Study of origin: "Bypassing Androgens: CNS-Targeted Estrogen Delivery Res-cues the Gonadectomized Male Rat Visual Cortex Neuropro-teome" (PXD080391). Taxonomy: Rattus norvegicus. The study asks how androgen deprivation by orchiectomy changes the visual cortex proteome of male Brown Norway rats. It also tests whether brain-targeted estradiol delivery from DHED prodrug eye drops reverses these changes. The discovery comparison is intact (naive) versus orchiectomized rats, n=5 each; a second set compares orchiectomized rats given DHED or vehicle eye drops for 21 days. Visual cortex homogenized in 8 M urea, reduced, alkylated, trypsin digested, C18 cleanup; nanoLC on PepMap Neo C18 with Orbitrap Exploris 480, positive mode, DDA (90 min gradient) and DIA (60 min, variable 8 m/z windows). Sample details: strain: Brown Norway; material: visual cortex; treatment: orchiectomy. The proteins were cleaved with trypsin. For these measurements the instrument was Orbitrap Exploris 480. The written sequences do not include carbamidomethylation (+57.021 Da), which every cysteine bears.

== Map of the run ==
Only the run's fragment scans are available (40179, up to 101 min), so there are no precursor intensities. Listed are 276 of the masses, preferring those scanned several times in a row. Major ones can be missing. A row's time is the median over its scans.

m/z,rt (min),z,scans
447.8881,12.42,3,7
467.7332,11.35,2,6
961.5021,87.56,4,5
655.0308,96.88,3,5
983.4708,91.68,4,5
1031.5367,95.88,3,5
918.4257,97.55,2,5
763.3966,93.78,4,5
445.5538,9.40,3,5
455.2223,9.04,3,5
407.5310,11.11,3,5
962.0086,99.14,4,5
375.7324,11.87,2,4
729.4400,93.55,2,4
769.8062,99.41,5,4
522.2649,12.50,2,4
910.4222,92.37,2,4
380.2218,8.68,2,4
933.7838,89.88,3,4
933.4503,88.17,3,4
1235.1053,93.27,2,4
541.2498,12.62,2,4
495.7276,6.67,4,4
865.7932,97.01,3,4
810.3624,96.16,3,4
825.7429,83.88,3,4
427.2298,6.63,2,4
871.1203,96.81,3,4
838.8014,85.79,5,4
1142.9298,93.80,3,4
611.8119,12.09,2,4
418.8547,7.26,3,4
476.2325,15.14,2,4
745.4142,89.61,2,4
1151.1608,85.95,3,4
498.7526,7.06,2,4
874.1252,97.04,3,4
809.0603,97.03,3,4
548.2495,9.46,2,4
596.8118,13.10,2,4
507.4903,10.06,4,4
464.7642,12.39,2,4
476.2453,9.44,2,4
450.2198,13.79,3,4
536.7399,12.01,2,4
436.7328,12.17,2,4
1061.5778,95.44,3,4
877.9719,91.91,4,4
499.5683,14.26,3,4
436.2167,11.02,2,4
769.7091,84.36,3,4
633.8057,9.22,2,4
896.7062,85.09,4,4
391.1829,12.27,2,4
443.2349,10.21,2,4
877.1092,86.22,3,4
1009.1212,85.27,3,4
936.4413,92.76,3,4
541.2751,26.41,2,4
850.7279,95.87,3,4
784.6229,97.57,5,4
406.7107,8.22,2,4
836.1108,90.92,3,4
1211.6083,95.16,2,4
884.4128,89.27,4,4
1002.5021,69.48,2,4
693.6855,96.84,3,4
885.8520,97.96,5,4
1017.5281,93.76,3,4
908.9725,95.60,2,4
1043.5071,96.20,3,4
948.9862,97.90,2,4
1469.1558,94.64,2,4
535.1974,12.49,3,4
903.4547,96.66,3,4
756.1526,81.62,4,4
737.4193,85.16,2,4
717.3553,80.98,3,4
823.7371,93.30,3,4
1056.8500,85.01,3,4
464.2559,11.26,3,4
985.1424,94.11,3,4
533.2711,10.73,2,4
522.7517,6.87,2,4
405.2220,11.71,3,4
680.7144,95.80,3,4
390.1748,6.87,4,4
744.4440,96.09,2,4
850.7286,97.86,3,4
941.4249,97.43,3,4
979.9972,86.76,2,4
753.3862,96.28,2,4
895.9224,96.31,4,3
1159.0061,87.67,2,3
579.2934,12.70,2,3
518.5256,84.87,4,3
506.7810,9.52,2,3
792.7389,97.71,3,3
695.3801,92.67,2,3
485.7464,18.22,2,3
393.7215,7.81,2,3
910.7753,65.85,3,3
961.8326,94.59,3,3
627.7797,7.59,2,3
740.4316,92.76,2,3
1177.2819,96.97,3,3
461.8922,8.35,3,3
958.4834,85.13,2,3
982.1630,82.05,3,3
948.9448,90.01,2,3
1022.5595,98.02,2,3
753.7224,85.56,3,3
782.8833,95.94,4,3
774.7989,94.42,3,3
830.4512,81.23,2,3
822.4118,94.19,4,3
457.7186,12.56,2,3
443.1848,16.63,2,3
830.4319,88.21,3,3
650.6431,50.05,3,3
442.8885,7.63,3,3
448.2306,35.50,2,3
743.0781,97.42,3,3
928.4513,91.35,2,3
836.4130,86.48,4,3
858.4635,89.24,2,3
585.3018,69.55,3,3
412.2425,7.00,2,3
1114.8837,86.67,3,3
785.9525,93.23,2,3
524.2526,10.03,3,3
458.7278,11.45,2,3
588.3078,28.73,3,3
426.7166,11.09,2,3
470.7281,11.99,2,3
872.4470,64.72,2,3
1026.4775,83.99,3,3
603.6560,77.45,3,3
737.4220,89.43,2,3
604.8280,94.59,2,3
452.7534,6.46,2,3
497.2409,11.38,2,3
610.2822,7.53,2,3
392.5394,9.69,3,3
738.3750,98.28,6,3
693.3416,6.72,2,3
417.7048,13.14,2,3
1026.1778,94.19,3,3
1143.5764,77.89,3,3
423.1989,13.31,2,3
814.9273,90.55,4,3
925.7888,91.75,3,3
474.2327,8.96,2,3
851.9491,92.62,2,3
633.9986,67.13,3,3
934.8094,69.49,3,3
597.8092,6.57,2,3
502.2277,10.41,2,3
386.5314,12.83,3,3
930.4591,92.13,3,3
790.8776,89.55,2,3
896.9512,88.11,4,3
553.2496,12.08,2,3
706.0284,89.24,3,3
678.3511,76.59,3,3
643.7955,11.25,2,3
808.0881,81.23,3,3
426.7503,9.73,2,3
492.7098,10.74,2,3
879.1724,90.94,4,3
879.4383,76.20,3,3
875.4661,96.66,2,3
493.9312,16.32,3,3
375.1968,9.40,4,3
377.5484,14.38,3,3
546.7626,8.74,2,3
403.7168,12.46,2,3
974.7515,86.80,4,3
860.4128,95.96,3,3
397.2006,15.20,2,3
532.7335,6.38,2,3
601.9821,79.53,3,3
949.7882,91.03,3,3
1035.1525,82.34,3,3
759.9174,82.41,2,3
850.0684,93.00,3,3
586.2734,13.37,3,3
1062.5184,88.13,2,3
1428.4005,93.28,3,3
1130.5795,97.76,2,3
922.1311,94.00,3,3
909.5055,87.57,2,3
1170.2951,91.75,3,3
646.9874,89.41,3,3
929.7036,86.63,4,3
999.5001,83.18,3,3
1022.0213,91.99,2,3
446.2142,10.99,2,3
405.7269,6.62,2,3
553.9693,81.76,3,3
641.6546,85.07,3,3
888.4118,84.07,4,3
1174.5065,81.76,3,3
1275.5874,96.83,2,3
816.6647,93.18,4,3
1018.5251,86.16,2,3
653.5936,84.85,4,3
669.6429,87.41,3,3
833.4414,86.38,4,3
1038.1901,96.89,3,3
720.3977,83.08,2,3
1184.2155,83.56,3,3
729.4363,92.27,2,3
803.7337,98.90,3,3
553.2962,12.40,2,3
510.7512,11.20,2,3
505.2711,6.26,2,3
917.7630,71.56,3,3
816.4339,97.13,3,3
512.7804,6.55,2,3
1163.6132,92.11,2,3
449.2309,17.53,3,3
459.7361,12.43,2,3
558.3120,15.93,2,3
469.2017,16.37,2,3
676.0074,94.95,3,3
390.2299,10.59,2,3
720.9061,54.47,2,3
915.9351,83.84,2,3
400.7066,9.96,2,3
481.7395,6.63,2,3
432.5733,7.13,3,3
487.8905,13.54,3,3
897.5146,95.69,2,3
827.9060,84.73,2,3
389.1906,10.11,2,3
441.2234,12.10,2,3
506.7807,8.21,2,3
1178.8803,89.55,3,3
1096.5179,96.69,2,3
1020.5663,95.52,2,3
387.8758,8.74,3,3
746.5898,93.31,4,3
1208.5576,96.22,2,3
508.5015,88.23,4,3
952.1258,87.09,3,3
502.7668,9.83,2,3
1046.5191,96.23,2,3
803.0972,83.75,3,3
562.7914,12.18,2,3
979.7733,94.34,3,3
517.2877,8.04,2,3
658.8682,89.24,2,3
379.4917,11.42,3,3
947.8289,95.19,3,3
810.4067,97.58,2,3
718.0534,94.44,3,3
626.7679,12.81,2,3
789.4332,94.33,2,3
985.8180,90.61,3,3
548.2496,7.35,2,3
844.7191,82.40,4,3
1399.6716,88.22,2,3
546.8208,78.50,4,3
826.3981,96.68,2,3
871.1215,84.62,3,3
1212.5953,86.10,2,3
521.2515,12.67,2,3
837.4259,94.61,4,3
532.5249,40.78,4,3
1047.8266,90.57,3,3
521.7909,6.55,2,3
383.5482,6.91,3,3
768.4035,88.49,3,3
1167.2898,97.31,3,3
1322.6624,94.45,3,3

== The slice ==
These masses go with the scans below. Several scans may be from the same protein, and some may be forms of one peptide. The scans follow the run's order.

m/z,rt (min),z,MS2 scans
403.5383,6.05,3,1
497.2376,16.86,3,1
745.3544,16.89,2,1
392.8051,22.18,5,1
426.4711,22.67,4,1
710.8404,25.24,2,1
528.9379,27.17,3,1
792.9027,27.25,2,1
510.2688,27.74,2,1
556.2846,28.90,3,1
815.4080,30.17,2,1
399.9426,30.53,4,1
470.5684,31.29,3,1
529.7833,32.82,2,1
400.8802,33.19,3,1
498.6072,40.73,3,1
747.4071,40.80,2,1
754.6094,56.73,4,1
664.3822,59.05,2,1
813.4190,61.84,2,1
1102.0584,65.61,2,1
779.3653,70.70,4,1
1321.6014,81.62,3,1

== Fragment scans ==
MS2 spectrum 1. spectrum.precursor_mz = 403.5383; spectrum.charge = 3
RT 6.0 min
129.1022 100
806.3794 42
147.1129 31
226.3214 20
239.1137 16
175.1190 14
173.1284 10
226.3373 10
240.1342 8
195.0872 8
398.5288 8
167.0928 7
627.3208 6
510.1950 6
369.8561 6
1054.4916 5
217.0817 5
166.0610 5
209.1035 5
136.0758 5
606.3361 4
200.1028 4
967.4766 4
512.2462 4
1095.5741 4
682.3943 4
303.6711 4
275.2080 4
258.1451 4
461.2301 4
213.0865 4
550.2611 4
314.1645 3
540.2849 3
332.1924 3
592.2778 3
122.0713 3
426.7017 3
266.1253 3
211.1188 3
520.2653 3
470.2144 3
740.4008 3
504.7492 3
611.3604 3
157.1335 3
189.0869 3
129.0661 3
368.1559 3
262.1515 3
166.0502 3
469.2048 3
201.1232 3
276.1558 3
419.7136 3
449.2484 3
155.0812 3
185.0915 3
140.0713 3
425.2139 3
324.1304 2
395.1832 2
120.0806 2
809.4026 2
Labelled peaks:
  147.1129 y1 +K
  332.1924 y3 +GQ
  540.2849 y5 +HA
  627.3208 y6 +S
  314.1645 y6^2+
  740.4008 y7 +L
  369.8561 y10^3+ +HET
  239.1137 b2 +TH
  368.1559 b3 +E
  469.2048 b4 +T
  806.3794 b7 +LSH
  129.1022 y1-H2O
  258.1451 y2-NH3
  211.1188 a2
  266.1253 internal HAG
Assignment: THETLSHAGQK
ID confidence: confident, 99%
Not ruled out: n/a
Protein: TPD52 like 1 (Tpd52l1, A0A8I6G8U7)

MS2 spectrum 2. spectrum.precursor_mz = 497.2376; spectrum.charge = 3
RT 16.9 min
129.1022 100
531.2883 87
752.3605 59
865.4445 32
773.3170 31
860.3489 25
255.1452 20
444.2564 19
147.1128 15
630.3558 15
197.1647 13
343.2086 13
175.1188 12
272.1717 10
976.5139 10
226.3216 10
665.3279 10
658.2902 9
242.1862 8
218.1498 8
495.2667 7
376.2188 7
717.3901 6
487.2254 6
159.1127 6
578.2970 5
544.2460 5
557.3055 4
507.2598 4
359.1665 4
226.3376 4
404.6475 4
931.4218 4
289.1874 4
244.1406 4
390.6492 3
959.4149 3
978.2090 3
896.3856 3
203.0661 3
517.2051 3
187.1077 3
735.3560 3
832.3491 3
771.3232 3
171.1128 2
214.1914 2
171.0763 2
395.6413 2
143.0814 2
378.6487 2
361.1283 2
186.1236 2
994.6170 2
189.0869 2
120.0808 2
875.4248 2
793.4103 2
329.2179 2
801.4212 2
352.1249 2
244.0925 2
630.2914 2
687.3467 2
Labelled peaks:
  175.1188 y1 +R
  272.1717 y2 +P
  343.2086 y3 +A
  444.2564 y4 +T
  531.2883 y5 +S
  630.3558 y6 +V
  717.3901 y7 +S
  244.1406 b2 +SR
  359.1665 b3 +D
  487.2254 b4 +Q
  544.2460 b5 +G
  658.2902 b6 +N
  773.3170 b7 +D
  860.3489 b8 +S
  959.4149 b9 +V
  255.1452 y2-NH3
  378.6487 b7-NH3^2+
  630.2914 a6
  832.3491 a8
  931.4218 a9
  159.1127 internal SV-CO
  171.0763 internal ST-H2O
  187.1077 internal SV
  189.0869 internal ST
  203.0661 internal DS
  244.0925 internal DQ
Assignment: SRDQGNDSVSTAPR
ID confidence: confident, 99%
Not ruled out: n/a
Protein: Oxidation resistance protein 1 (Oxr1, Q4V8B0)
Another precursor seems to contribute: KLSSAMSAAK, 2+, precursor 497.27. Ions: y1 147.1128, y2 218.1498, b2 242.1862, y3 289.1874, b3 329.2179, y4 376.2188, y5 507.2598, y6 578.2970, y7 665.3279, y8 752.3605, y9 865.4445

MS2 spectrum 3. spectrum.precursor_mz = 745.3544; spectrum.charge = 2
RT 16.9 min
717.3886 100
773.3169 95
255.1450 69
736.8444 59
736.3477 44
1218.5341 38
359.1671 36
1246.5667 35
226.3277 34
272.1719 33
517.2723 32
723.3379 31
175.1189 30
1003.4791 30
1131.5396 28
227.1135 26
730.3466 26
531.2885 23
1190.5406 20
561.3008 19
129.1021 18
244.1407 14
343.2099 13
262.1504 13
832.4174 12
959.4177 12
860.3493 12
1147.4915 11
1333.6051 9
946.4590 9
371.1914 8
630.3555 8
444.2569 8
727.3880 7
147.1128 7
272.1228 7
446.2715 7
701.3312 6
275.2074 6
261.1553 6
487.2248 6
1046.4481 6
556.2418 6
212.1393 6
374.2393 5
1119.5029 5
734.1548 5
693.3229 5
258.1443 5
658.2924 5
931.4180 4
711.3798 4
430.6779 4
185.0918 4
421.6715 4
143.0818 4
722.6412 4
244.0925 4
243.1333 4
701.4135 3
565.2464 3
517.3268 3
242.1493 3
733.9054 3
The same neutral mass as scan 2, at another charge and at about the same time. Shared peaks include that scan's b9, y1, y2, y3, y4, y5, y6 and y7.
Labelled peaks:
  175.1189 y1 +R
  272.1719 y2 +P
  343.2099 y3 +A
  444.2569 y4 +T
  531.2885 y5 +S
  630.3555 y6 +V
  717.3886 y7 +S
  832.4174 y8 +D
  946.4590 y9 +N
  1003.4791 y10 +G
  1131.5396 y11 +Q
  1246.5667 y12 +D
  244.1407 b2 +SR
  359.1671 b3 +D
  487.2248 b4 +Q
  658.2924 b6 +GN
  773.3169 b7 +D
  860.3493 b8 +S
  430.6779 b8^2+
  959.4177 b9 +V
  1046.4481 b10 +S
  1147.4915 b11 +T
  1218.5341 b12 +A
  255.1450 y2-NH3
  693.3229 y13-NH3^2+
  227.1135 b2-NH3
  421.6715 b8-H2O^2+
  565.2464 b11-H2O^2+
  931.4180 a9
  1119.5029 a11
  1190.5406 a12
  736.3477 prec-H2O^2+
  736.8444 prec-NH3^2+
  244.0925 internal DQ
Assignment: SRDQGNDSVSTAPR
ID confidence: confident, 99%
Not ruled out: n/a
Protein: Oxidation resistance protein 1 (Oxr1, Q4V8B0)

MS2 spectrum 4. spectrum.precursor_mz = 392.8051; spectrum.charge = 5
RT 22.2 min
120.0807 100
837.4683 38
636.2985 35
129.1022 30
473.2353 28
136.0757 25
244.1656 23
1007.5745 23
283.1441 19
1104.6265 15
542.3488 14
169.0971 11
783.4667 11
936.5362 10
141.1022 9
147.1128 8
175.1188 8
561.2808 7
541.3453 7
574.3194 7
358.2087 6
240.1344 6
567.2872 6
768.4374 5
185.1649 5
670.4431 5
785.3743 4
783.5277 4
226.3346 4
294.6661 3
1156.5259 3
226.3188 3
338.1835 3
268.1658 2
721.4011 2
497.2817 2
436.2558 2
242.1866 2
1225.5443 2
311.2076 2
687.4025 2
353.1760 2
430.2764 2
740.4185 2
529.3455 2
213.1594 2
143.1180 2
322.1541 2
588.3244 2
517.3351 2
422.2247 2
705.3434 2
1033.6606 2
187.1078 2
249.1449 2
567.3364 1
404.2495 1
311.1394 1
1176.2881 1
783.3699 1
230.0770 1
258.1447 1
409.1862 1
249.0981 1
Labelled peaks:
  147.1128 y1 +K
  404.2495 y3 +KE
  517.3351 y4 +L
  422.2247 b4
  705.3434 b7 +PAD
  353.1760 b7^2+
  1156.5259 b12
  129.1022 y1-H2O
  258.1447 y2-H2O
  1225.5443 b13-H2O
Assignment: HRGAPADAHGEGSSLLKEK
ID confidence: probable, 90%
Not ruled out: n/a
Protein: Oxidation resistance protein 1 (Oxr1, Q4V8B0)
Another precursor seems to contribute: APAVPPARPGSR, 3+, precursor 392.56. Ions: b2 169.0971, y1 175.1188, b3 240.1344, b5 436.2558, y7 740.4185, y8 837.4683, y9 936.5362, y10 1007.5745, y11 1104.6265

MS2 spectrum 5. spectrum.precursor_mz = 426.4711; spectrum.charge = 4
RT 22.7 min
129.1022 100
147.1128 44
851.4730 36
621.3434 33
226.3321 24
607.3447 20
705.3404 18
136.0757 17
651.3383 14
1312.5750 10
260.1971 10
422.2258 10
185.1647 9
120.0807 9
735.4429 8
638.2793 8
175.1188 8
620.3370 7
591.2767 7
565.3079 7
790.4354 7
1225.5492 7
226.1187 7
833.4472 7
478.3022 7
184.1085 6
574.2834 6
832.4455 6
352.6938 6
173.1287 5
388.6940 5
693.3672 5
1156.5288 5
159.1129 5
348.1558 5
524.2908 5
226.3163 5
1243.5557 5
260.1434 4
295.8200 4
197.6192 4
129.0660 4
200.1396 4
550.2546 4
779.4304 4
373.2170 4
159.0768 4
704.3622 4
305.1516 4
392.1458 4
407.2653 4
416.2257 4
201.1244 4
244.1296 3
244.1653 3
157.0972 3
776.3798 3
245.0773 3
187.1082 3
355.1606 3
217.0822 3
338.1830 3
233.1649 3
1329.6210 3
Against scan 4, this peptide measures about 257.13 Da lighter. Recurring here: that scan's b4, b7, b12 and y1. Shifted by that mass: scan 4's y4 to 260.1971 (y2 here).
Labelled peaks:
  147.1128 y1 +K
  260.1971 y2 +L
  790.4354 y8
  422.2258 b4
  260.1434 b5^2+ +P
  705.3404 b7 +AD
  776.3798 b8 +A
  388.6940 b8^2+
  305.1516 b9^3+ +H
  550.2546 b11^2+ +GE
  1156.5288 b12 +G
  1243.5557 b13 +S
  129.1022 y1-H2O
  1225.5492 b13-H2O
  1312.5750 b14-H2O
  226.1187 internal GAP
  355.1606 internal APAD
Assignment: HRGAPADAHGEGSSLLK
ID confidence: confident, 99%
Not ruled out: n/a
Protein: Oxidation resistance protein 1 (Oxr1, Q4V8B0)

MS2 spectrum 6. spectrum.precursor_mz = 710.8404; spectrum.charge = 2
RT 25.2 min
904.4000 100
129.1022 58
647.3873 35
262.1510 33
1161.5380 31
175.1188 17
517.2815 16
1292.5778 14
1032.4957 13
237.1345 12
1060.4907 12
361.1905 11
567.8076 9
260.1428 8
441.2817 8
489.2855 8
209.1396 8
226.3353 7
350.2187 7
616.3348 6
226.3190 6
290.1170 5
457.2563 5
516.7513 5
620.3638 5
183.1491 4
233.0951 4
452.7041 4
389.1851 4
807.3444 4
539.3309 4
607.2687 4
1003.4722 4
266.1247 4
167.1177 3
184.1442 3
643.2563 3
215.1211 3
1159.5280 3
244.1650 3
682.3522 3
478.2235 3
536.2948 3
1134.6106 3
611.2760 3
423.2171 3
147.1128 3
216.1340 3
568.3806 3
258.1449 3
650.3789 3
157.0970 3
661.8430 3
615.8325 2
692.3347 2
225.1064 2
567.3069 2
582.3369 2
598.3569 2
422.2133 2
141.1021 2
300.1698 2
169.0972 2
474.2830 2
Labelled peaks:
  175.1188 y1 +R
  262.1510 y2 +S
  478.2235 y4 +TD
  607.2687 y5 +E
  807.3444 y7 +AE
  904.4000 y8 +P
  452.7041 y8^2+
  1003.4722 y9 +V
  1060.4907 y10 +G
  1161.5380 y11 +T
  1292.5778 y12 +M
  260.1428 b2 +KM
  361.1905 b3 +T
  517.2815 b5 +GV
  1159.5280 b11
  489.2855 a5
  129.1022 internal GV-CO
  141.1021 internal PA-CO
  157.0970 internal GV
  169.0972 internal PA
  233.0951 internal MT
  258.1449 internal TGV
  290.1170 internal MTG
  389.1851 internal MTGV
  643.2563 internal PAEETD
Assignment: KMTGVPAEETDSR
ID confidence: confident, 99%
Not ruled out: n/a
Protein: Oxidation resistance protein 1 (Oxr1, Q4V8B0)

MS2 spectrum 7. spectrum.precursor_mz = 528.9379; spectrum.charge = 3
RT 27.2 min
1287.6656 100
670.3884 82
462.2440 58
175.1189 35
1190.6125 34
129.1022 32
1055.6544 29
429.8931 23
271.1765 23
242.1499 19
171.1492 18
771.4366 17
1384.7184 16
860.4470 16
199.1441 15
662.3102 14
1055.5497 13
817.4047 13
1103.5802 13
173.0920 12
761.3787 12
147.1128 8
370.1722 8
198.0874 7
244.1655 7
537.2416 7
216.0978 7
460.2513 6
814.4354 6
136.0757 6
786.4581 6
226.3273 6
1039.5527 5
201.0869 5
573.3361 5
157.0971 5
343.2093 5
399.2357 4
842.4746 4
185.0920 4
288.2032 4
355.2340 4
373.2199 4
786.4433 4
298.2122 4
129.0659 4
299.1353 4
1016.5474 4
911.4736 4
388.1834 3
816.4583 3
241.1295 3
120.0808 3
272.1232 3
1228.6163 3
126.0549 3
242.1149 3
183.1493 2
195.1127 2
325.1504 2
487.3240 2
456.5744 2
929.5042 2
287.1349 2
Labelled peaks:
  175.1189 y1 +R
  343.2093 y3 +PA
  786.4581 y7
  1016.5474 y9 +TE
  1103.5802 y10 +S
  1190.6125 y11 +S
  1287.6656 y12 +P
  429.8931 y12^3+
  1384.7184 y13 +P
  462.2440 y13^3+
  201.0869 b2 +EA
  173.0920 a2
  272.1232 internal PSS
Assignment: EAPPSSTESSIRPAR
ID confidence: confident, 99%
Not ruled out: n/a
Protein: Oxidation resistance protein 1 (Oxr1, Q4V8B0)

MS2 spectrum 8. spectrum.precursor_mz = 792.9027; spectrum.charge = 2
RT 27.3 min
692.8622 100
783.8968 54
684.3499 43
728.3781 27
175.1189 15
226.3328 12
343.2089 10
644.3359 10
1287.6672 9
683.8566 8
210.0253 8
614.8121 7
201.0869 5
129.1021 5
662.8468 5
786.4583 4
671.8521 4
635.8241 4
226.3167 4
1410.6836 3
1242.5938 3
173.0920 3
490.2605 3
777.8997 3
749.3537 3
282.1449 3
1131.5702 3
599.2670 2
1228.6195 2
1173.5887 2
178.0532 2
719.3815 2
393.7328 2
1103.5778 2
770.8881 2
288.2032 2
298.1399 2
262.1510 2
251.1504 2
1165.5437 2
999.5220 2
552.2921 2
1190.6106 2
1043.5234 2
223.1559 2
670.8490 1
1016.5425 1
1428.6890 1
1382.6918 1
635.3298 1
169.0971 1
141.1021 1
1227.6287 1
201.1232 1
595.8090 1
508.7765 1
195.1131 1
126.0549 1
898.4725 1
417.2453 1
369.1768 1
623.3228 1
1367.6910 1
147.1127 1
Same neutral mass as scan 7, at another charge and at about the same time. The peaks in common include scan 7's b2, y1, y3, y7, y9, y10, y11 and y12.
Labelled peaks:
  175.1189 y1 +R
  343.2089 y3 +PA
  786.4583 y7
  393.7328 y7^2+
  1016.5425 y9 +TE
  508.7765 y9^2+
  1103.5778 y10 +S
  552.2921 y10^2+
  1190.6106 y11 +S
  595.8090 y11^2+
  1287.6672 y12 +P
  644.3359 y12^2+
  692.8622 y13^2+ +P
  728.3781 y14^2+ +A
  201.0869 b2 +EA
  298.1399 b3 +P
  1242.5938 b12
  1410.6836 b14 +PA
  898.4725 y8-NH3
  999.5220 y9-NH3
  1173.5887 y11-NH3
  635.3298 y12-H2O^2+
  635.8241 y12-NH3^2+
  1367.6910 y13-NH3
  683.8566 y13-H2O^2+
  684.3499 y13-NH3^2+
  719.3815 y14-H2O^2+
  173.0920 a2
  1382.6918 a14
  783.8968 prec-H2O^2+
  141.1021 internal AP-CO
  169.0971 internal AP
  195.1131 internal PP
  201.1232 internal SI
  282.1449 internal PPS
  369.1768 internal PPSS
  599.2670 internal PPSSTE
Assignment: EAPPSSTESSIRPAR
ID confidence: confident, 99%
Not ruled out: n/a
Protein: Oxidation resistance protein 1 (Oxr1, Q4V8B0)

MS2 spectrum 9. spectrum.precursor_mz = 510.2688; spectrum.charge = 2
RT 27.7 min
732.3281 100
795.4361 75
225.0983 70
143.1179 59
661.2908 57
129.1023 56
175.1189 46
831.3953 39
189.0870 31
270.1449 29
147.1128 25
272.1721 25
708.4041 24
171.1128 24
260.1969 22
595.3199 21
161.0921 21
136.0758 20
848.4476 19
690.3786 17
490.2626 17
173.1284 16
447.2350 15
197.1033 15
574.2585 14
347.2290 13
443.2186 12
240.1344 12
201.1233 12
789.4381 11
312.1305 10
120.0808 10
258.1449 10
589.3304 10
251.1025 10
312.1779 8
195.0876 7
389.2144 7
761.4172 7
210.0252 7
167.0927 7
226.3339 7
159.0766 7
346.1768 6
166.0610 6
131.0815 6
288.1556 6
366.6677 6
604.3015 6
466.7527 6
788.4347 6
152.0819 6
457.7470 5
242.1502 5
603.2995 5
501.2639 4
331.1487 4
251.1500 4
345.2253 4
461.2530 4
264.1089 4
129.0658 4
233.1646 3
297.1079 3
Labelled peaks:
  175.1189 y1 +R
  595.3199 y5
  708.4041 y6 +I
  795.4361 y7 +S
  466.7527 y8^2+ +H
  225.0983 b2 +SH
  312.1305 b3 +S
  732.3281 b7
  366.6677 b7^2+
  389.2144 y7-H2O^2+
  457.7470 y8-H2O^2+
  197.1033 a2
  501.2639 prec-H2O^2+
  136.0758 imm(Y)
Assignment: SHSIGYSIR
ID confidence: confident, 99%
Not ruled out: n/a
Protein: TPD52 like 1 (Tpd52l1, A0A8I6G8U7)
Another precursor seems to contribute: GLSATVTGGQK, 2+, precursor 509.78. Ions: y1 147.1128, b2 171.1128, b3 258.1449, y5 490.2626, y6 589.3304, y7 690.3786, y8 761.4172, y9 848.4476

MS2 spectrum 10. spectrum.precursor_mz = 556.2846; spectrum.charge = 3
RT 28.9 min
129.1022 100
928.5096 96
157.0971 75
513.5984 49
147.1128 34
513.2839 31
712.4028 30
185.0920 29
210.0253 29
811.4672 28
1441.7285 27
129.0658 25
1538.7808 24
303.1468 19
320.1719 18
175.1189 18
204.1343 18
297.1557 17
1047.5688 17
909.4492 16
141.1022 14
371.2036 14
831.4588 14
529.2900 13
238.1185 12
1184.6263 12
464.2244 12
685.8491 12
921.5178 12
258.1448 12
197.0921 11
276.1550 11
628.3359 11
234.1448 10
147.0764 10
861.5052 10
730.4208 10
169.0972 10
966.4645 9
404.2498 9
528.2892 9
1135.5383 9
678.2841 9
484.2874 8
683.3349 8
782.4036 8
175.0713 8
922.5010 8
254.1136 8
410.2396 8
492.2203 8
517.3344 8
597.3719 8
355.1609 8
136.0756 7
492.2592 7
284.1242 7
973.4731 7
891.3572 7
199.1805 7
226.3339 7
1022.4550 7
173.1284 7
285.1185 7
Against scan 4, this peptide measures about 293.16 Da lighter. Shared peaks include that scan's y1, y3 and y4. Shifted by that mass: scan 4's b4 to 129.0658 (b2 here).
Labelled peaks:
  147.1128 y1 +K
  276.1550 y2 +E
  404.2498 y3 +K
  517.3344 y4 +L
  861.5052 y8
  1047.5688 y10 +GE
  1184.6263 y11 +H
  628.3359 y12^2+ +A
  685.8491 y13^2+ +D
  1441.7285 y14 +A
  1538.7808 y15 +P
  513.5984 y15^3+
  129.0658 b2 +GA
  297.1557 b4 +PA
  129.1022 y1-H2O
  258.1448 y2-H2O
  284.1242 internal PAD
  355.1609 internal APAD
  492.2203 internal PADAH
Assignment: GAPADAHGEGSSLLKEK
ID confidence: confident, 99%
Not ruled out: n/a
Protein: Oxidation resistance protein 1 (Oxr1, Q4V8B0)

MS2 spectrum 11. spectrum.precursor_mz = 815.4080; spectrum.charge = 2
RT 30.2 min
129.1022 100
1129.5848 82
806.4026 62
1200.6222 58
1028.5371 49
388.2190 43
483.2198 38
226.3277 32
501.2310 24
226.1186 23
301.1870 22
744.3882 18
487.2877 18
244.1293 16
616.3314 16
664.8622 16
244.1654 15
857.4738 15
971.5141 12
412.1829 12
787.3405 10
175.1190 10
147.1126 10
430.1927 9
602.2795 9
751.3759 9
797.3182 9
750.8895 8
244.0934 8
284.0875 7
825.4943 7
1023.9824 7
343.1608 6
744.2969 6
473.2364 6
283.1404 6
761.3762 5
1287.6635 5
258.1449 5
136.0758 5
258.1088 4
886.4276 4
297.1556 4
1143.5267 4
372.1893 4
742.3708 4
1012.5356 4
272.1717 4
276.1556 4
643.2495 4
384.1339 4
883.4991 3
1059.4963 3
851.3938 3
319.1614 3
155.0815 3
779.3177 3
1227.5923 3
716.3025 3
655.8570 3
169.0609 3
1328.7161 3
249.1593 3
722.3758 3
Labelled peaks:
  147.1126 y1 +K
  244.1654 y2 +P
  301.1870 y3 +G
  388.2190 y4 +S
  487.2877 y5 +V
  616.3314 y6 +E
  744.3882 y7 +Q
  857.4738 y8 +L
  971.5141 y9 +N
  1028.5371 y10 +G
  1129.5848 y11 +T
  1200.6222 y12 +A
  1328.7161 y13 +K
  664.8622 y13^2+
  722.3758 y14^2+ +D
  750.8895 y15^2+ +G
  430.1927 b4
  501.2310 b5 +A
  602.2795 b6 +T
  886.4276 b9 +GNL
  1143.5267 b11 +QE
  129.1022 y1-H2O
  655.8570 y13-H2O^2+
  742.3708 y15-NH3^2+
  169.0609 b2-H2O
  284.0875 b3-H2O
  412.1829 b4-H2O
  483.2198 b5-H2O
  473.2364 a5
  806.4026 prec-H2O^2+
  155.0815 internal GP
  244.1293 internal DK
  258.1088 internal QE
  372.1893 internal GDKA
Assignment: EGDKATGNLQEVSGPK
ID confidence: confident, 99%
Not ruled out: n/a
Protein: Oxidation resistance protein 1 (Oxr1, Q4V8B0)

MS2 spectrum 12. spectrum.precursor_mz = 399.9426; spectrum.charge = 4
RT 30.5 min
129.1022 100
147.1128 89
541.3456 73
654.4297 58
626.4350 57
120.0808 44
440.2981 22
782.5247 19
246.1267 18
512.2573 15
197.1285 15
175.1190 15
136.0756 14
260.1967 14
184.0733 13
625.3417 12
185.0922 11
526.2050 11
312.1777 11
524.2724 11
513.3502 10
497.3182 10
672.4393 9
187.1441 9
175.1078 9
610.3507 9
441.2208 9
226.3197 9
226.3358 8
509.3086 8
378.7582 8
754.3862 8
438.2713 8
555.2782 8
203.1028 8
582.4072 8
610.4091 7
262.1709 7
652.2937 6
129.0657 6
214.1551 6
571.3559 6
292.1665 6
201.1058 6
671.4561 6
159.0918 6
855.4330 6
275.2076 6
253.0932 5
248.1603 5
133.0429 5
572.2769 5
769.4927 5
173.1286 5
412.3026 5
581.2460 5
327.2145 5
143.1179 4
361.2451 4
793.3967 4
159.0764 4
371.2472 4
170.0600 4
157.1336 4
Labelled peaks:
  147.1128 y1 +K
  275.2076 y2 +K
  438.2713 y3 +Y
  509.3086 y4 +A
  610.3507 y5 +T
  526.2050 b4
  129.1022 y1-H2O
  246.1267 a2
  136.0756 imm(Y)
  159.0918 imm(W)
Assignment: SWHDMQTTTAYKK
ID confidence: confident, 99%
Not ruled out: n/a
Protein: TPD52 like 1 (Tpd52l1, A0A8I6G8U7)
Another precursor seems to contribute: RGILTLK, 2+, precursor 400.77. Ions: y2 260.1967, b3 327.2145, y3 361.2451, b4 440.2981, b5 541.3456, b6 654.4297

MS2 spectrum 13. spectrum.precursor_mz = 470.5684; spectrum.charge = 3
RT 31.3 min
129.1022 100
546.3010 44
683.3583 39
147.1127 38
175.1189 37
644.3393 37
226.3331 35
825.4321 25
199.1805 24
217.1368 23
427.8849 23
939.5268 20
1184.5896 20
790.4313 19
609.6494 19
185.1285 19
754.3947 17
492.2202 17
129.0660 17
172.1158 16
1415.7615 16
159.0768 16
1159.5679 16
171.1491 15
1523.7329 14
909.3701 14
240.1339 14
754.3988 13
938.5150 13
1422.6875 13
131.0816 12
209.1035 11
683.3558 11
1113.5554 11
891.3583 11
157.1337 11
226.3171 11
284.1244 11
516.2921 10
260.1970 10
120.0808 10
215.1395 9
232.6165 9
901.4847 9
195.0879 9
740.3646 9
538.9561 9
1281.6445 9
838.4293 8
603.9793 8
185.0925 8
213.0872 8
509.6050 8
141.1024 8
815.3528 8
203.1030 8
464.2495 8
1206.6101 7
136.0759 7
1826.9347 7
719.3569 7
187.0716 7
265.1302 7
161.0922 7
Against scan 10, this peptide measures about 257.15 Da lighter. The peaks in common include that scan's b2 and y1. Moved by the same mass, divided by the ion's charge: that scan's y10 to 790.4313 (y8 here), y14 to 1184.5896 (y12 here), y15 to 1281.6445 (y13 here), y15^3+ to 427.8849 (y13^3+ here).
Labelled peaks:
  147.1127 y1 +K
  260.1970 y2 +L
  790.4313 y8
  464.2495 y9^2+ +H
  1113.5554 y11 +DA
  1184.5896 y12 +A
  1281.6445 y13 +P
  427.8849 y13^3+
  129.0660 b2 +GA
  129.1022 y1-H2O
Assignment: GAPADAHGEGSSLLK
ID confidence: probable, 85%
Not ruled out: none of these, unlikely, 15%
Protein: Oxidation resistance protein 1 (Oxr1, Q4V8B0)

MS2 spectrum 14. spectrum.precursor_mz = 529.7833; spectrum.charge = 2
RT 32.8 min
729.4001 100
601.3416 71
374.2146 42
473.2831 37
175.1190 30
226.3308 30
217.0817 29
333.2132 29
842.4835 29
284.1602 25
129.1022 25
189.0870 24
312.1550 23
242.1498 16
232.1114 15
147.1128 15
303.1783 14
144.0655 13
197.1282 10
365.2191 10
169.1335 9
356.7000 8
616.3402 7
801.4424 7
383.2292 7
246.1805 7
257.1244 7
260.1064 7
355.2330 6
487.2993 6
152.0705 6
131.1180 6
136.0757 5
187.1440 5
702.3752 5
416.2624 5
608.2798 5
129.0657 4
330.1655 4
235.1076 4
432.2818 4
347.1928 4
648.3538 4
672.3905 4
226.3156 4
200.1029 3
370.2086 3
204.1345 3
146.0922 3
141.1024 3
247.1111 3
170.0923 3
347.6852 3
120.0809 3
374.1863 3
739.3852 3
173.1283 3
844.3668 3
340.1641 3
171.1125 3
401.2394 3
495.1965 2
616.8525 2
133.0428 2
Labelled peaks:
  175.1190 y1 +R
  303.1783 y2 +Q
  374.2146 y3 +A
  473.2831 y4 +V
  601.3416 y5 +Q
  729.4001 y6 +Q
  842.4835 y7 +I
  217.0817 b2 +DT
  330.1655 b3 +I
  312.1550 b3-H2O
  189.0870 a2
  171.1125 internal VA
  200.1029 internal AQ
  242.1498 internal IQ
  257.1244 internal QQ
  370.2086 internal IQQ
Assignment: DTIQQVAQR
ID confidence: confident, 99%
Not ruled out: n/a
Protein: Oxidation resistance protein 1 (Oxr1, Q4V8B0)

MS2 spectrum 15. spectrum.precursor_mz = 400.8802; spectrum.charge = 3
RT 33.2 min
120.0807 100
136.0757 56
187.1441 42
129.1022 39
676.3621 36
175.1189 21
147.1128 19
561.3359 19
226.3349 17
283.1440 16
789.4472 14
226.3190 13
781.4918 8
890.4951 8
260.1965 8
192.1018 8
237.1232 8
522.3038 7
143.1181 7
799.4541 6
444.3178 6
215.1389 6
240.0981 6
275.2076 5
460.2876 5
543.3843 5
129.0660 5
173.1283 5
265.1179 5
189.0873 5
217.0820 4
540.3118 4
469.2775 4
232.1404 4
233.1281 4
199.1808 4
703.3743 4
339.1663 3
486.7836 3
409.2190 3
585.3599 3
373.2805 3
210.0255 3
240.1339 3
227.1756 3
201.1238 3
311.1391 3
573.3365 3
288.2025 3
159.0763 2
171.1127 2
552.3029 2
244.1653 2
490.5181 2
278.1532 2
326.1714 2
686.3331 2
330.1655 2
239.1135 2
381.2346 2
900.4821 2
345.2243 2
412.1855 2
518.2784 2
Labelled peaks:
  147.1128 y1 +K
  275.2076 y2 +K
  460.2876 y4 +GQ
  561.3359 y5 +T
  676.3621 y6 +D
  789.4472 y7 +I
  890.4951 y8 +T
  311.1391 b2 +FY
  412.1855 b3 +T
  129.1022 y1-H2O
  518.2784 y9-H2O^2+
  283.1440 a2
  159.0763 internal TG
  187.1441 internal TI-CO
  189.0873 internal DT-CO
  215.1389 internal TI
  217.0820 internal DT
  237.1232 internal YT-CO
  265.1179 internal YT
  330.1655 internal TID
  120.0807 imm(F)
  136.0757 imm(Y)
Assignment: FYTIDTGQKK
ID confidence: confident, 99%
Not ruled out: n/a
Protein: a variant or close relative of Oxidation resistance protein 1 (Oxr1, Q4V8B0)

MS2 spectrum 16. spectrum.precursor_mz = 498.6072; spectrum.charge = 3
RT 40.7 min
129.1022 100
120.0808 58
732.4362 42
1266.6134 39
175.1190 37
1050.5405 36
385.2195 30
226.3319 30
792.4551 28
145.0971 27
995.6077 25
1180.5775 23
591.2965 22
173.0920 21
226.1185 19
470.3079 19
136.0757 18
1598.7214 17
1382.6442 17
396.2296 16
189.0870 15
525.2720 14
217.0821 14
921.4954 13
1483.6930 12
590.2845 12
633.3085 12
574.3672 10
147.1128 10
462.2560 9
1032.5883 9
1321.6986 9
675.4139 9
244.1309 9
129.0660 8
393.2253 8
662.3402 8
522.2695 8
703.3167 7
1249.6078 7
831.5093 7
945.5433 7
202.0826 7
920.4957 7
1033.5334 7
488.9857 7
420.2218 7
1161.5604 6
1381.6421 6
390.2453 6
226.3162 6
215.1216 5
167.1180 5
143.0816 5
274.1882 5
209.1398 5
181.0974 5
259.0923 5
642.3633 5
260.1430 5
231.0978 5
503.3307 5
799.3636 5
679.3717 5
Labelled peaks:
  147.1128 y1 +K
  390.2453 y3 +SR
  503.3307 y4 +I
  574.3672 y5 +A
  675.4139 y6 +T
  732.4362 y7 +G
  831.5093 y8 +V
  945.5433 y9 +N
  1032.5883 y10 +S
  173.0920 b2 +AT
  244.1309 b3 +A
  129.1022 y1-H2O
  226.1185 b3-H2O
  145.0971 a2
  120.0808 imm(F)
Assignment: ATAAFSNVGTAISRK
ID confidence: confident, 99%
Not ruled out: n/a
Protein: TPD52 like 1 (Tpd52l1, A0A8I6G8U7)

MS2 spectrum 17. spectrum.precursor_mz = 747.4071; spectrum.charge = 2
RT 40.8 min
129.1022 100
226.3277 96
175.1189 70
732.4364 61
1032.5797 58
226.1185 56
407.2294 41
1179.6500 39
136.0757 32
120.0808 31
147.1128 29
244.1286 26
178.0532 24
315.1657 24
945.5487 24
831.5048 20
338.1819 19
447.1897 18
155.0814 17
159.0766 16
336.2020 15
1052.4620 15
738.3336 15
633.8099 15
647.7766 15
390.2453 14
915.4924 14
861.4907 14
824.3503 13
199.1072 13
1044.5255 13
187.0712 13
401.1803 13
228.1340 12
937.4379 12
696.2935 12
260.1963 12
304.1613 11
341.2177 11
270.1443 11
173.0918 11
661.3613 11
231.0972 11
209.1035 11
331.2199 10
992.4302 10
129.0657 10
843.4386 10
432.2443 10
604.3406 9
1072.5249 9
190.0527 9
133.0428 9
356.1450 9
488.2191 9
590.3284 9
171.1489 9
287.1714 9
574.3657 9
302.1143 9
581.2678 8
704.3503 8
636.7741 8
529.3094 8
The same neutral mass as scan 16, in a different charge state and at about the same time. Recurring here: that scan's b3, y1, y3, y5, y7, y8, y9 and y10.
Labelled peaks:
  147.1128 y1 +K
  390.2453 y3 +SR
  574.3657 y5 +AI
  732.4364 y7 +GT
  831.5048 y8 +V
  945.5487 y9 +N
  1032.5797 y10 +S
  1179.6500 y11 +F
  590.3284 y11^2+
  661.3613 y13^2+ +AA
  173.0918 b2 +AT
  244.1286 b3 +A
  315.1657 b4 +A
  129.1022 y1-H2O
  155.0814 b2-H2O
  226.1185 b3-H2O
  287.1714 a4
  120.0808 imm(F)
Assignment: ATAAFSNVGTAISRK
ID confidence: confident, 99%
Not ruled out: n/a
Protein: TPD52 like 1 (Tpd52l1, A0A8I6G8U7)

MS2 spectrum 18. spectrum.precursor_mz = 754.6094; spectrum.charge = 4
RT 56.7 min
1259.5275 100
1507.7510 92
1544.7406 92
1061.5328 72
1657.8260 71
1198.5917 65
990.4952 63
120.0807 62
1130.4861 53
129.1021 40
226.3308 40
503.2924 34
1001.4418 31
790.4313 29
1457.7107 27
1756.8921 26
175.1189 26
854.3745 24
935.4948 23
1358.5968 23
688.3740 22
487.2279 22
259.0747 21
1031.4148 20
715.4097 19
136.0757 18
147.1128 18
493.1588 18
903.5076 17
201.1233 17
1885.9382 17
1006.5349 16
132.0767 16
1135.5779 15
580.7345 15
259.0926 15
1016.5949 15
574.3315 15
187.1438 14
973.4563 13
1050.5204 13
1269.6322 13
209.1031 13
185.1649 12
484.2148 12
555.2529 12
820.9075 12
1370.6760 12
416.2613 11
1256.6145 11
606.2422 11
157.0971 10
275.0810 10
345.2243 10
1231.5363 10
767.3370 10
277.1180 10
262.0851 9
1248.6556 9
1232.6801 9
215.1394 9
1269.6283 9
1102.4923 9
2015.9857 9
Labelled peaks:
  175.1189 y1 +R
  345.2243 y3 +GI
  416.2613 y4 +A
  503.2924 y5 +S
  574.3315 y6 +A
  688.3740 y7 +N
  990.4952 y10 +SSQ
  1061.5328 y11 +A
  1198.5917 y12 +H
  1269.6283 y13 +A
  1370.6760 y14 +T
  1457.7107 y15 +S
  1544.7406 y16 +S
  1657.8260 y17 +L
  1756.8921 y18 +V
  1885.9382 y19 +E
  157.0971 b2 +VG
  767.3370 b9
  854.3745 b10 +S
  1001.4418 b11 +F
  1130.4861 b12 +E
  1259.5275 b13 +E
  1358.5968 b14 +V
  820.9075 y17-NH3^2+
  129.1021 a2
  1102.4923 a12
  1231.5363 a13
  201.1233 internal LS
  209.1031 internal AH
  259.0926 internal EE
  277.1180 internal FE
  120.0807 imm(F)
Assignment: VGGTNHSGGSFEEVLSSTAHASSQNASAGIR
ID confidence: confident, 99%
Not ruled out: n/a
Protein: TPD52 like 1 (Tpd52l1, A0A8I6G8U7)

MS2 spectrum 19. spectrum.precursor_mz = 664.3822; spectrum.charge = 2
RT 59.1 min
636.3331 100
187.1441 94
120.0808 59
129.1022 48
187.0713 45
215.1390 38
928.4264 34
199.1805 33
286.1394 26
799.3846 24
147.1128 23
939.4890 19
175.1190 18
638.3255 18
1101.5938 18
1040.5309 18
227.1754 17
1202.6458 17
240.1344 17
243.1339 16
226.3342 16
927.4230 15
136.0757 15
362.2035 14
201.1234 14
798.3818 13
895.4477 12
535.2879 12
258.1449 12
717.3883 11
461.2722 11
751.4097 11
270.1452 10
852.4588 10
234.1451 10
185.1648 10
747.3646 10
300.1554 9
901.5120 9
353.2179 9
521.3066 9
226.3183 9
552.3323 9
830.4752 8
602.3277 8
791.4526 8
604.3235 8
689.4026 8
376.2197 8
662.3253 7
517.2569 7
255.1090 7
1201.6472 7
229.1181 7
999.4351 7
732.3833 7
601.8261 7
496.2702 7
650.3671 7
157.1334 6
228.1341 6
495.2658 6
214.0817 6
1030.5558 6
Labelled peaks:
  147.1128 y1 +K
  376.2197 y3 +TQ
  717.3883 y6 +NQV
  830.4752 y7 +L
  901.5120 y8 +A
  1030.5558 y9 +E
  1101.5938 y10 +A
  227.1754 b2 +LL
  129.1022 y1-H2O
  258.1449 y2-NH3
  199.1805 a2
Assignment: LLAEALNQVTQK
ID confidence: probable, 90%
Not ruled out: n/a
Protein: Protein kinase C delta type (Prkcd, P09215)
Another precursor seems to contribute: SSLTSTIFTTGGR, 2+, precursor 664.35. Ions: y1 175.1190, y6 638.3255, y7 751.4097, y8 852.4588, y9 939.4890

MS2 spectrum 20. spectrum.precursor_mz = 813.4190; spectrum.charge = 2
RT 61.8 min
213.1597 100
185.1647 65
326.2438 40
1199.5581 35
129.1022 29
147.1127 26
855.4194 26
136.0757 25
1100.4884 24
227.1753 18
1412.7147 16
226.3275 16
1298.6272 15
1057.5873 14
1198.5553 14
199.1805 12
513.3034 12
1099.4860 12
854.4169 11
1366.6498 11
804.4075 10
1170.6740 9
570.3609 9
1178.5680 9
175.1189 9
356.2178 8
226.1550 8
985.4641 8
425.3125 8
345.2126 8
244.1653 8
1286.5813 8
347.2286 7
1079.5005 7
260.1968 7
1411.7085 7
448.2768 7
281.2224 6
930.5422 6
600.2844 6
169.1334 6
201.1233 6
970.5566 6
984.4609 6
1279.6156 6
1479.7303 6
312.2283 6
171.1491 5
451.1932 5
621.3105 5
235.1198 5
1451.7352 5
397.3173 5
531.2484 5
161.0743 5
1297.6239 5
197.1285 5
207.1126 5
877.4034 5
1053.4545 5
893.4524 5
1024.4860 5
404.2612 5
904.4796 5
Labelled peaks:
  147.1127 y1 +K
  260.1968 y2 +L
  347.2286 y3 +S
  448.2768 y4 +T
  877.4034 b7
  1079.5005 b9 +TT
  1178.5680 b10 +V
  1279.6156 b11 +T
  1366.6498 b12 +S
  1479.7303 b13 +L
  129.1022 y1-H2O
  531.2484 b9-H2O^2+
  207.1126 a2
  1451.7352 a13
Assignment: SFEERVETTVTSLK
ID confidence: probable, 90%
Not ruled out: n/a
Protein: TPD52 like 1 (Tpd52l1, A0A8I6G8U7)
Another precursor seems to contribute: LLEVLSGETLPKPTK, 2+, precursor 812.98. Ions: b2 227.1753, y3 345.2126, b3 356.2178, y5 570.3609, y9 970.5566, y10 1057.5873, y11 1170.6740

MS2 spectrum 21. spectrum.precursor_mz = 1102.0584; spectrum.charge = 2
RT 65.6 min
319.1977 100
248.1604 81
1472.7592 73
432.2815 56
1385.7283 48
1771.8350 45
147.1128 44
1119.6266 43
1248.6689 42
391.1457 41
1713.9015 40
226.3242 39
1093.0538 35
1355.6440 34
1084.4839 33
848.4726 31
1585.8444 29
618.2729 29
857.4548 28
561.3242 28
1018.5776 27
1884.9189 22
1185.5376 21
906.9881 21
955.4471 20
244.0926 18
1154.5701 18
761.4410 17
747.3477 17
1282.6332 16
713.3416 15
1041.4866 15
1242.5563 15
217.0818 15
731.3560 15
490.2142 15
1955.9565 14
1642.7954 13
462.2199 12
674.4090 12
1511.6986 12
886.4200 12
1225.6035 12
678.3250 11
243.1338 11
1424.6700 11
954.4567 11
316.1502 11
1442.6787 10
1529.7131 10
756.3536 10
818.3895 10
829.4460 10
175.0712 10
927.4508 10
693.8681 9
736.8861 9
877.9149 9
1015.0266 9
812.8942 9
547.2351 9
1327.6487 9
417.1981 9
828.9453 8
Labelled peaks:
  147.1128 y1 +K
  248.1604 y2 +T
  319.1977 y3 +A
  432.2815 y4 +I
  561.3242 y5 +E
  674.4090 y6 +L
  761.4410 y7 +S
  848.4726 y8 +S
  1018.5776 y10 +GL
  1119.6266 y11 +T
  1248.6689 y12 +E
  1385.7283 y13 +H
  1472.7592 y14 +S
  736.8861 y14^2+
  1585.8444 y15 +L
  828.9453 y16^2+ +A
  1713.9015 y17 +G
  857.4548 y17^2+
  906.9881 y18^2+ +V
  1015.0266 y20^2+ +SE
  175.0712 b2 +SS
  391.1457 b4 +SE
  490.2142 b5 +V
  547.2351 b6 +G
  618.2729 b7 +A
  731.3560 b8 +L
  818.3895 b9 +S
  955.4471 b10 +H
  1084.4839 b11 +E
  1185.5376 b12 +T
  1242.5563 b13 +G
  1355.6440 b14 +L
  678.3250 b14^2+
  1442.6787 b15 +S
  1529.7131 b16 +S
  1642.7954 b17 +L
  1771.8350 b18 +E
  886.4200 b18^2+
  1884.9189 b19 +I
  1955.9565 b20 +A
  244.0926 b3-H2O
  713.3416 b8-H2O
  1424.6700 b15-H2O
  1511.6986 b16-H2O
  756.3536 b16-H2O^2+
  812.8942 b17-H2O^2+
  462.2199 a5
  927.4508 a10
  1327.6487 a14
  1093.0538 prec-H2O^2+
  217.0818 internal SE
  243.1338 internal LE
  316.1502 internal SEV
  417.1981 internal SSLE
  829.4460 y16^2+ M+1
Assignment: SSSEVGALSHETGLSSLEIATK
ID confidence: confident, 99%
Not ruled out: n/a
Protein: Oxidation resistance protein 1 (Oxr1, Q4V8B0)

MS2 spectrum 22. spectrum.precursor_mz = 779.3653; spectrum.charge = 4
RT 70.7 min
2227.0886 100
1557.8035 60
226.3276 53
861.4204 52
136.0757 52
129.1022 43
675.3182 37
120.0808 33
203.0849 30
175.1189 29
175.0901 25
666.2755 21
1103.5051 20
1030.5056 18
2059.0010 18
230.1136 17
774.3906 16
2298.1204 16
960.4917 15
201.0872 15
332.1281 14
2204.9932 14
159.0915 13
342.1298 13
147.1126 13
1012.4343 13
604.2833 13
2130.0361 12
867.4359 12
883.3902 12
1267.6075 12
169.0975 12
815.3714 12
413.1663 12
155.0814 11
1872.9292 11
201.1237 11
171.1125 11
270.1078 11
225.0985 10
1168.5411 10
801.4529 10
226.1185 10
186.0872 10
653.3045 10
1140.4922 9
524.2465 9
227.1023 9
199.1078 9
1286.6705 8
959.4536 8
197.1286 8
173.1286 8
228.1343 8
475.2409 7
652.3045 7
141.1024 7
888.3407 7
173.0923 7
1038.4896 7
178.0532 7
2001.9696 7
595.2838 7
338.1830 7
Labelled peaks:
  175.1189 y1 +R
  475.2409 y3 +YH
  604.2833 y4 +E
  675.3182 y5 +A
  774.3906 y6 +V
  861.4204 y7 +S
  960.4917 y8 +V
  1872.9292 y16
  2001.9696 y17 +E
  2059.0010 y18 +G
  2130.0361 y19 +A
  2227.0886 y20 +P
  2298.1204 y21 +A
  203.0849 b2 +MA
  332.1281 b3 +E
  888.3407 b9
  175.0901 a2
  141.1024 internal AP-CO
  155.0814 internal GP
  169.0975 internal AP
  171.1125 internal VA
  173.0923 internal AE-CO
  201.0872 internal AE
  226.1185 internal PAG
  270.1078 internal GPD
  342.1298 internal PDE
  413.1663 internal PDEA
  136.0757 imm(Y)
  159.0915 imm(W)
Assignment: MAESGPDEAPAGEAAAREWEVVSVAEYHR
ID confidence: probable, 90%
Not ruled out: n/a
Protein: a variant or close relative of Oxidation resistance protein 1 (Oxr1, Q4V8B0)

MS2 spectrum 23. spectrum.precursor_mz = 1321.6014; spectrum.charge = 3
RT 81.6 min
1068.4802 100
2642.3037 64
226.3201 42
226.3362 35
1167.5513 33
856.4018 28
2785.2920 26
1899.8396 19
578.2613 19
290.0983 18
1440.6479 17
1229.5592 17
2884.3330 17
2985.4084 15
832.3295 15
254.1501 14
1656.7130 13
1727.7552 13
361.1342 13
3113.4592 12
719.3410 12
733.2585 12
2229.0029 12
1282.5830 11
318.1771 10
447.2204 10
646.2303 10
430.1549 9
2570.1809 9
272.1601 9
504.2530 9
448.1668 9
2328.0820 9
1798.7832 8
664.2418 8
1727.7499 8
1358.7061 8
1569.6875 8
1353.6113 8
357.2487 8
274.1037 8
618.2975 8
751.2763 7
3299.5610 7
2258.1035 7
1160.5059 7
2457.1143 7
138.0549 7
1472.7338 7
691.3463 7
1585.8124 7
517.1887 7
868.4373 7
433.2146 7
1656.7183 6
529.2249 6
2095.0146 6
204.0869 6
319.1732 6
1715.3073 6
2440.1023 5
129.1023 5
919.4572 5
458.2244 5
Labelled peaks:
  319.1732 y3 +SGR
  433.2146 y4 +N
  504.2530 y5 +A
  618.2975 y6 +N
  719.3410 y7 +T
  856.4018 y8 +H
  1068.4802 y10 +PD
  1167.5513 y11 +V
  1282.5830 y12 +D
  1353.6113 y13 +A
  1440.6479 y14 +S
  1569.6875 y15 +E
  1656.7183 y16 +S
  1727.7552 y17 +A
  1798.7832 y18 +A
  1899.8396 y19 +T
  2229.0029 y22 +ESL
  2328.0820 y23 +V
  2457.1143 y24 +E
  2570.1809 y25 +I
  2785.2920 y27 +SQ
  2884.3330 y28 +V
  2985.4084 y29 +T
  3113.4592 y30 +Q
  3299.5610 y32 +SV
  290.0983 b3 +SSD
  361.1342 b4 +A
  448.1668 b5 +S
  664.2418 b7 +SE
  751.2763 b8 +S
  2440.1023 y24-NH3
  430.1549 b5-H2O
  517.1887 b6-H2O
  646.2303 b7-H2O
  733.2585 b8-H2O
  832.3295 b9-H2O
  1160.5059 b12-H2O
  274.1037 internal SDA
  458.2244 internal SQIE
Assignment: SSDASSESVQTVSQIEVESLTAASESADVPDHTNANSGR
ID confidence: confident, 99%
Not ruled out: n/a
Protein: Oxidation resistance protein 1 (Oxr1, Q4V8B0)

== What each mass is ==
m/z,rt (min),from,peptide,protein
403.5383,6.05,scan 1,THETLSHAGQK,Tpd52l1
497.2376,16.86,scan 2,SRDQGNDSVSTAPR,Oxr1
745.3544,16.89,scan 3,SRDQGNDSVSTAPR,Oxr1
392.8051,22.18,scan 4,HRGAPADAHGEGSSLLKEK,Oxr1
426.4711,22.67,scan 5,HRGAPADAHGEGSSLLK,Oxr1
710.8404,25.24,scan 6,KMTGVPAEETDSR,Oxr1
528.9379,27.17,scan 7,EAPPSSTESSIRPAR,Oxr1
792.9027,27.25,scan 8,EAPPSSTESSIRPAR,Oxr1
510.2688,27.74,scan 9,SHSIGYSIR,Tpd52l1
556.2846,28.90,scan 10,GAPADAHGEGSSLLKEK,Oxr1
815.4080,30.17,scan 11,EGDKATGNLQEVSGPK,Oxr1
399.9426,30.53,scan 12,SWHDMQTTTAYKK,Tpd52l1
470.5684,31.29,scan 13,GAPADAHGEGSSLLK,Oxr1
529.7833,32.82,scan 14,DTIQQVAQR,Oxr1
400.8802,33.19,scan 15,FYTIDTGQKK,a variant or close relative of Oxr1
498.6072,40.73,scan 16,ATAAFSNVGTAISRK,Tpd52l1
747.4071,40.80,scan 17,ATAAFSNVGTAISRK,Tpd52l1
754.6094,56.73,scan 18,VGGTNHSGGSFEEVLSSTAHASSQNASAGIR,Tpd52l1
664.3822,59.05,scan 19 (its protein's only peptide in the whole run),LLAEALNQVTQK,Prkcd (rests on one peptide)
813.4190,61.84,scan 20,SFEERVETTVTSLK,Tpd52l1
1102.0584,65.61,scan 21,SSSEVGALSHETGLSSLEIATK,Oxr1
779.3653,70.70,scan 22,MAESGPDEAPAGEAAAREWEVVSVAEYHR,a variant or close relative of Oxr1
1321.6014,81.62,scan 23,SSDASSESVQTVSQIEVESLTAASESADVPDHTNANSGR,Oxr1

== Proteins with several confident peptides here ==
- Scans 1, 9, 12, 16, 17, 18 and 20: 6 peptides of TPD52 like 1 (Tpd52l1, A0A8I6G8U7). These scans cover residues 86-124, 130-138, 154-167 and 170-200 of its 209 residues.
- Scans 2, 3, 4, 5, 6, 7, 8, 10, 11, 13, 14, 15, 21, 22 and 23: 13 peptides of Oxidation resistance protein 1 (Oxr1, Q4V8B0) or of its close relatives.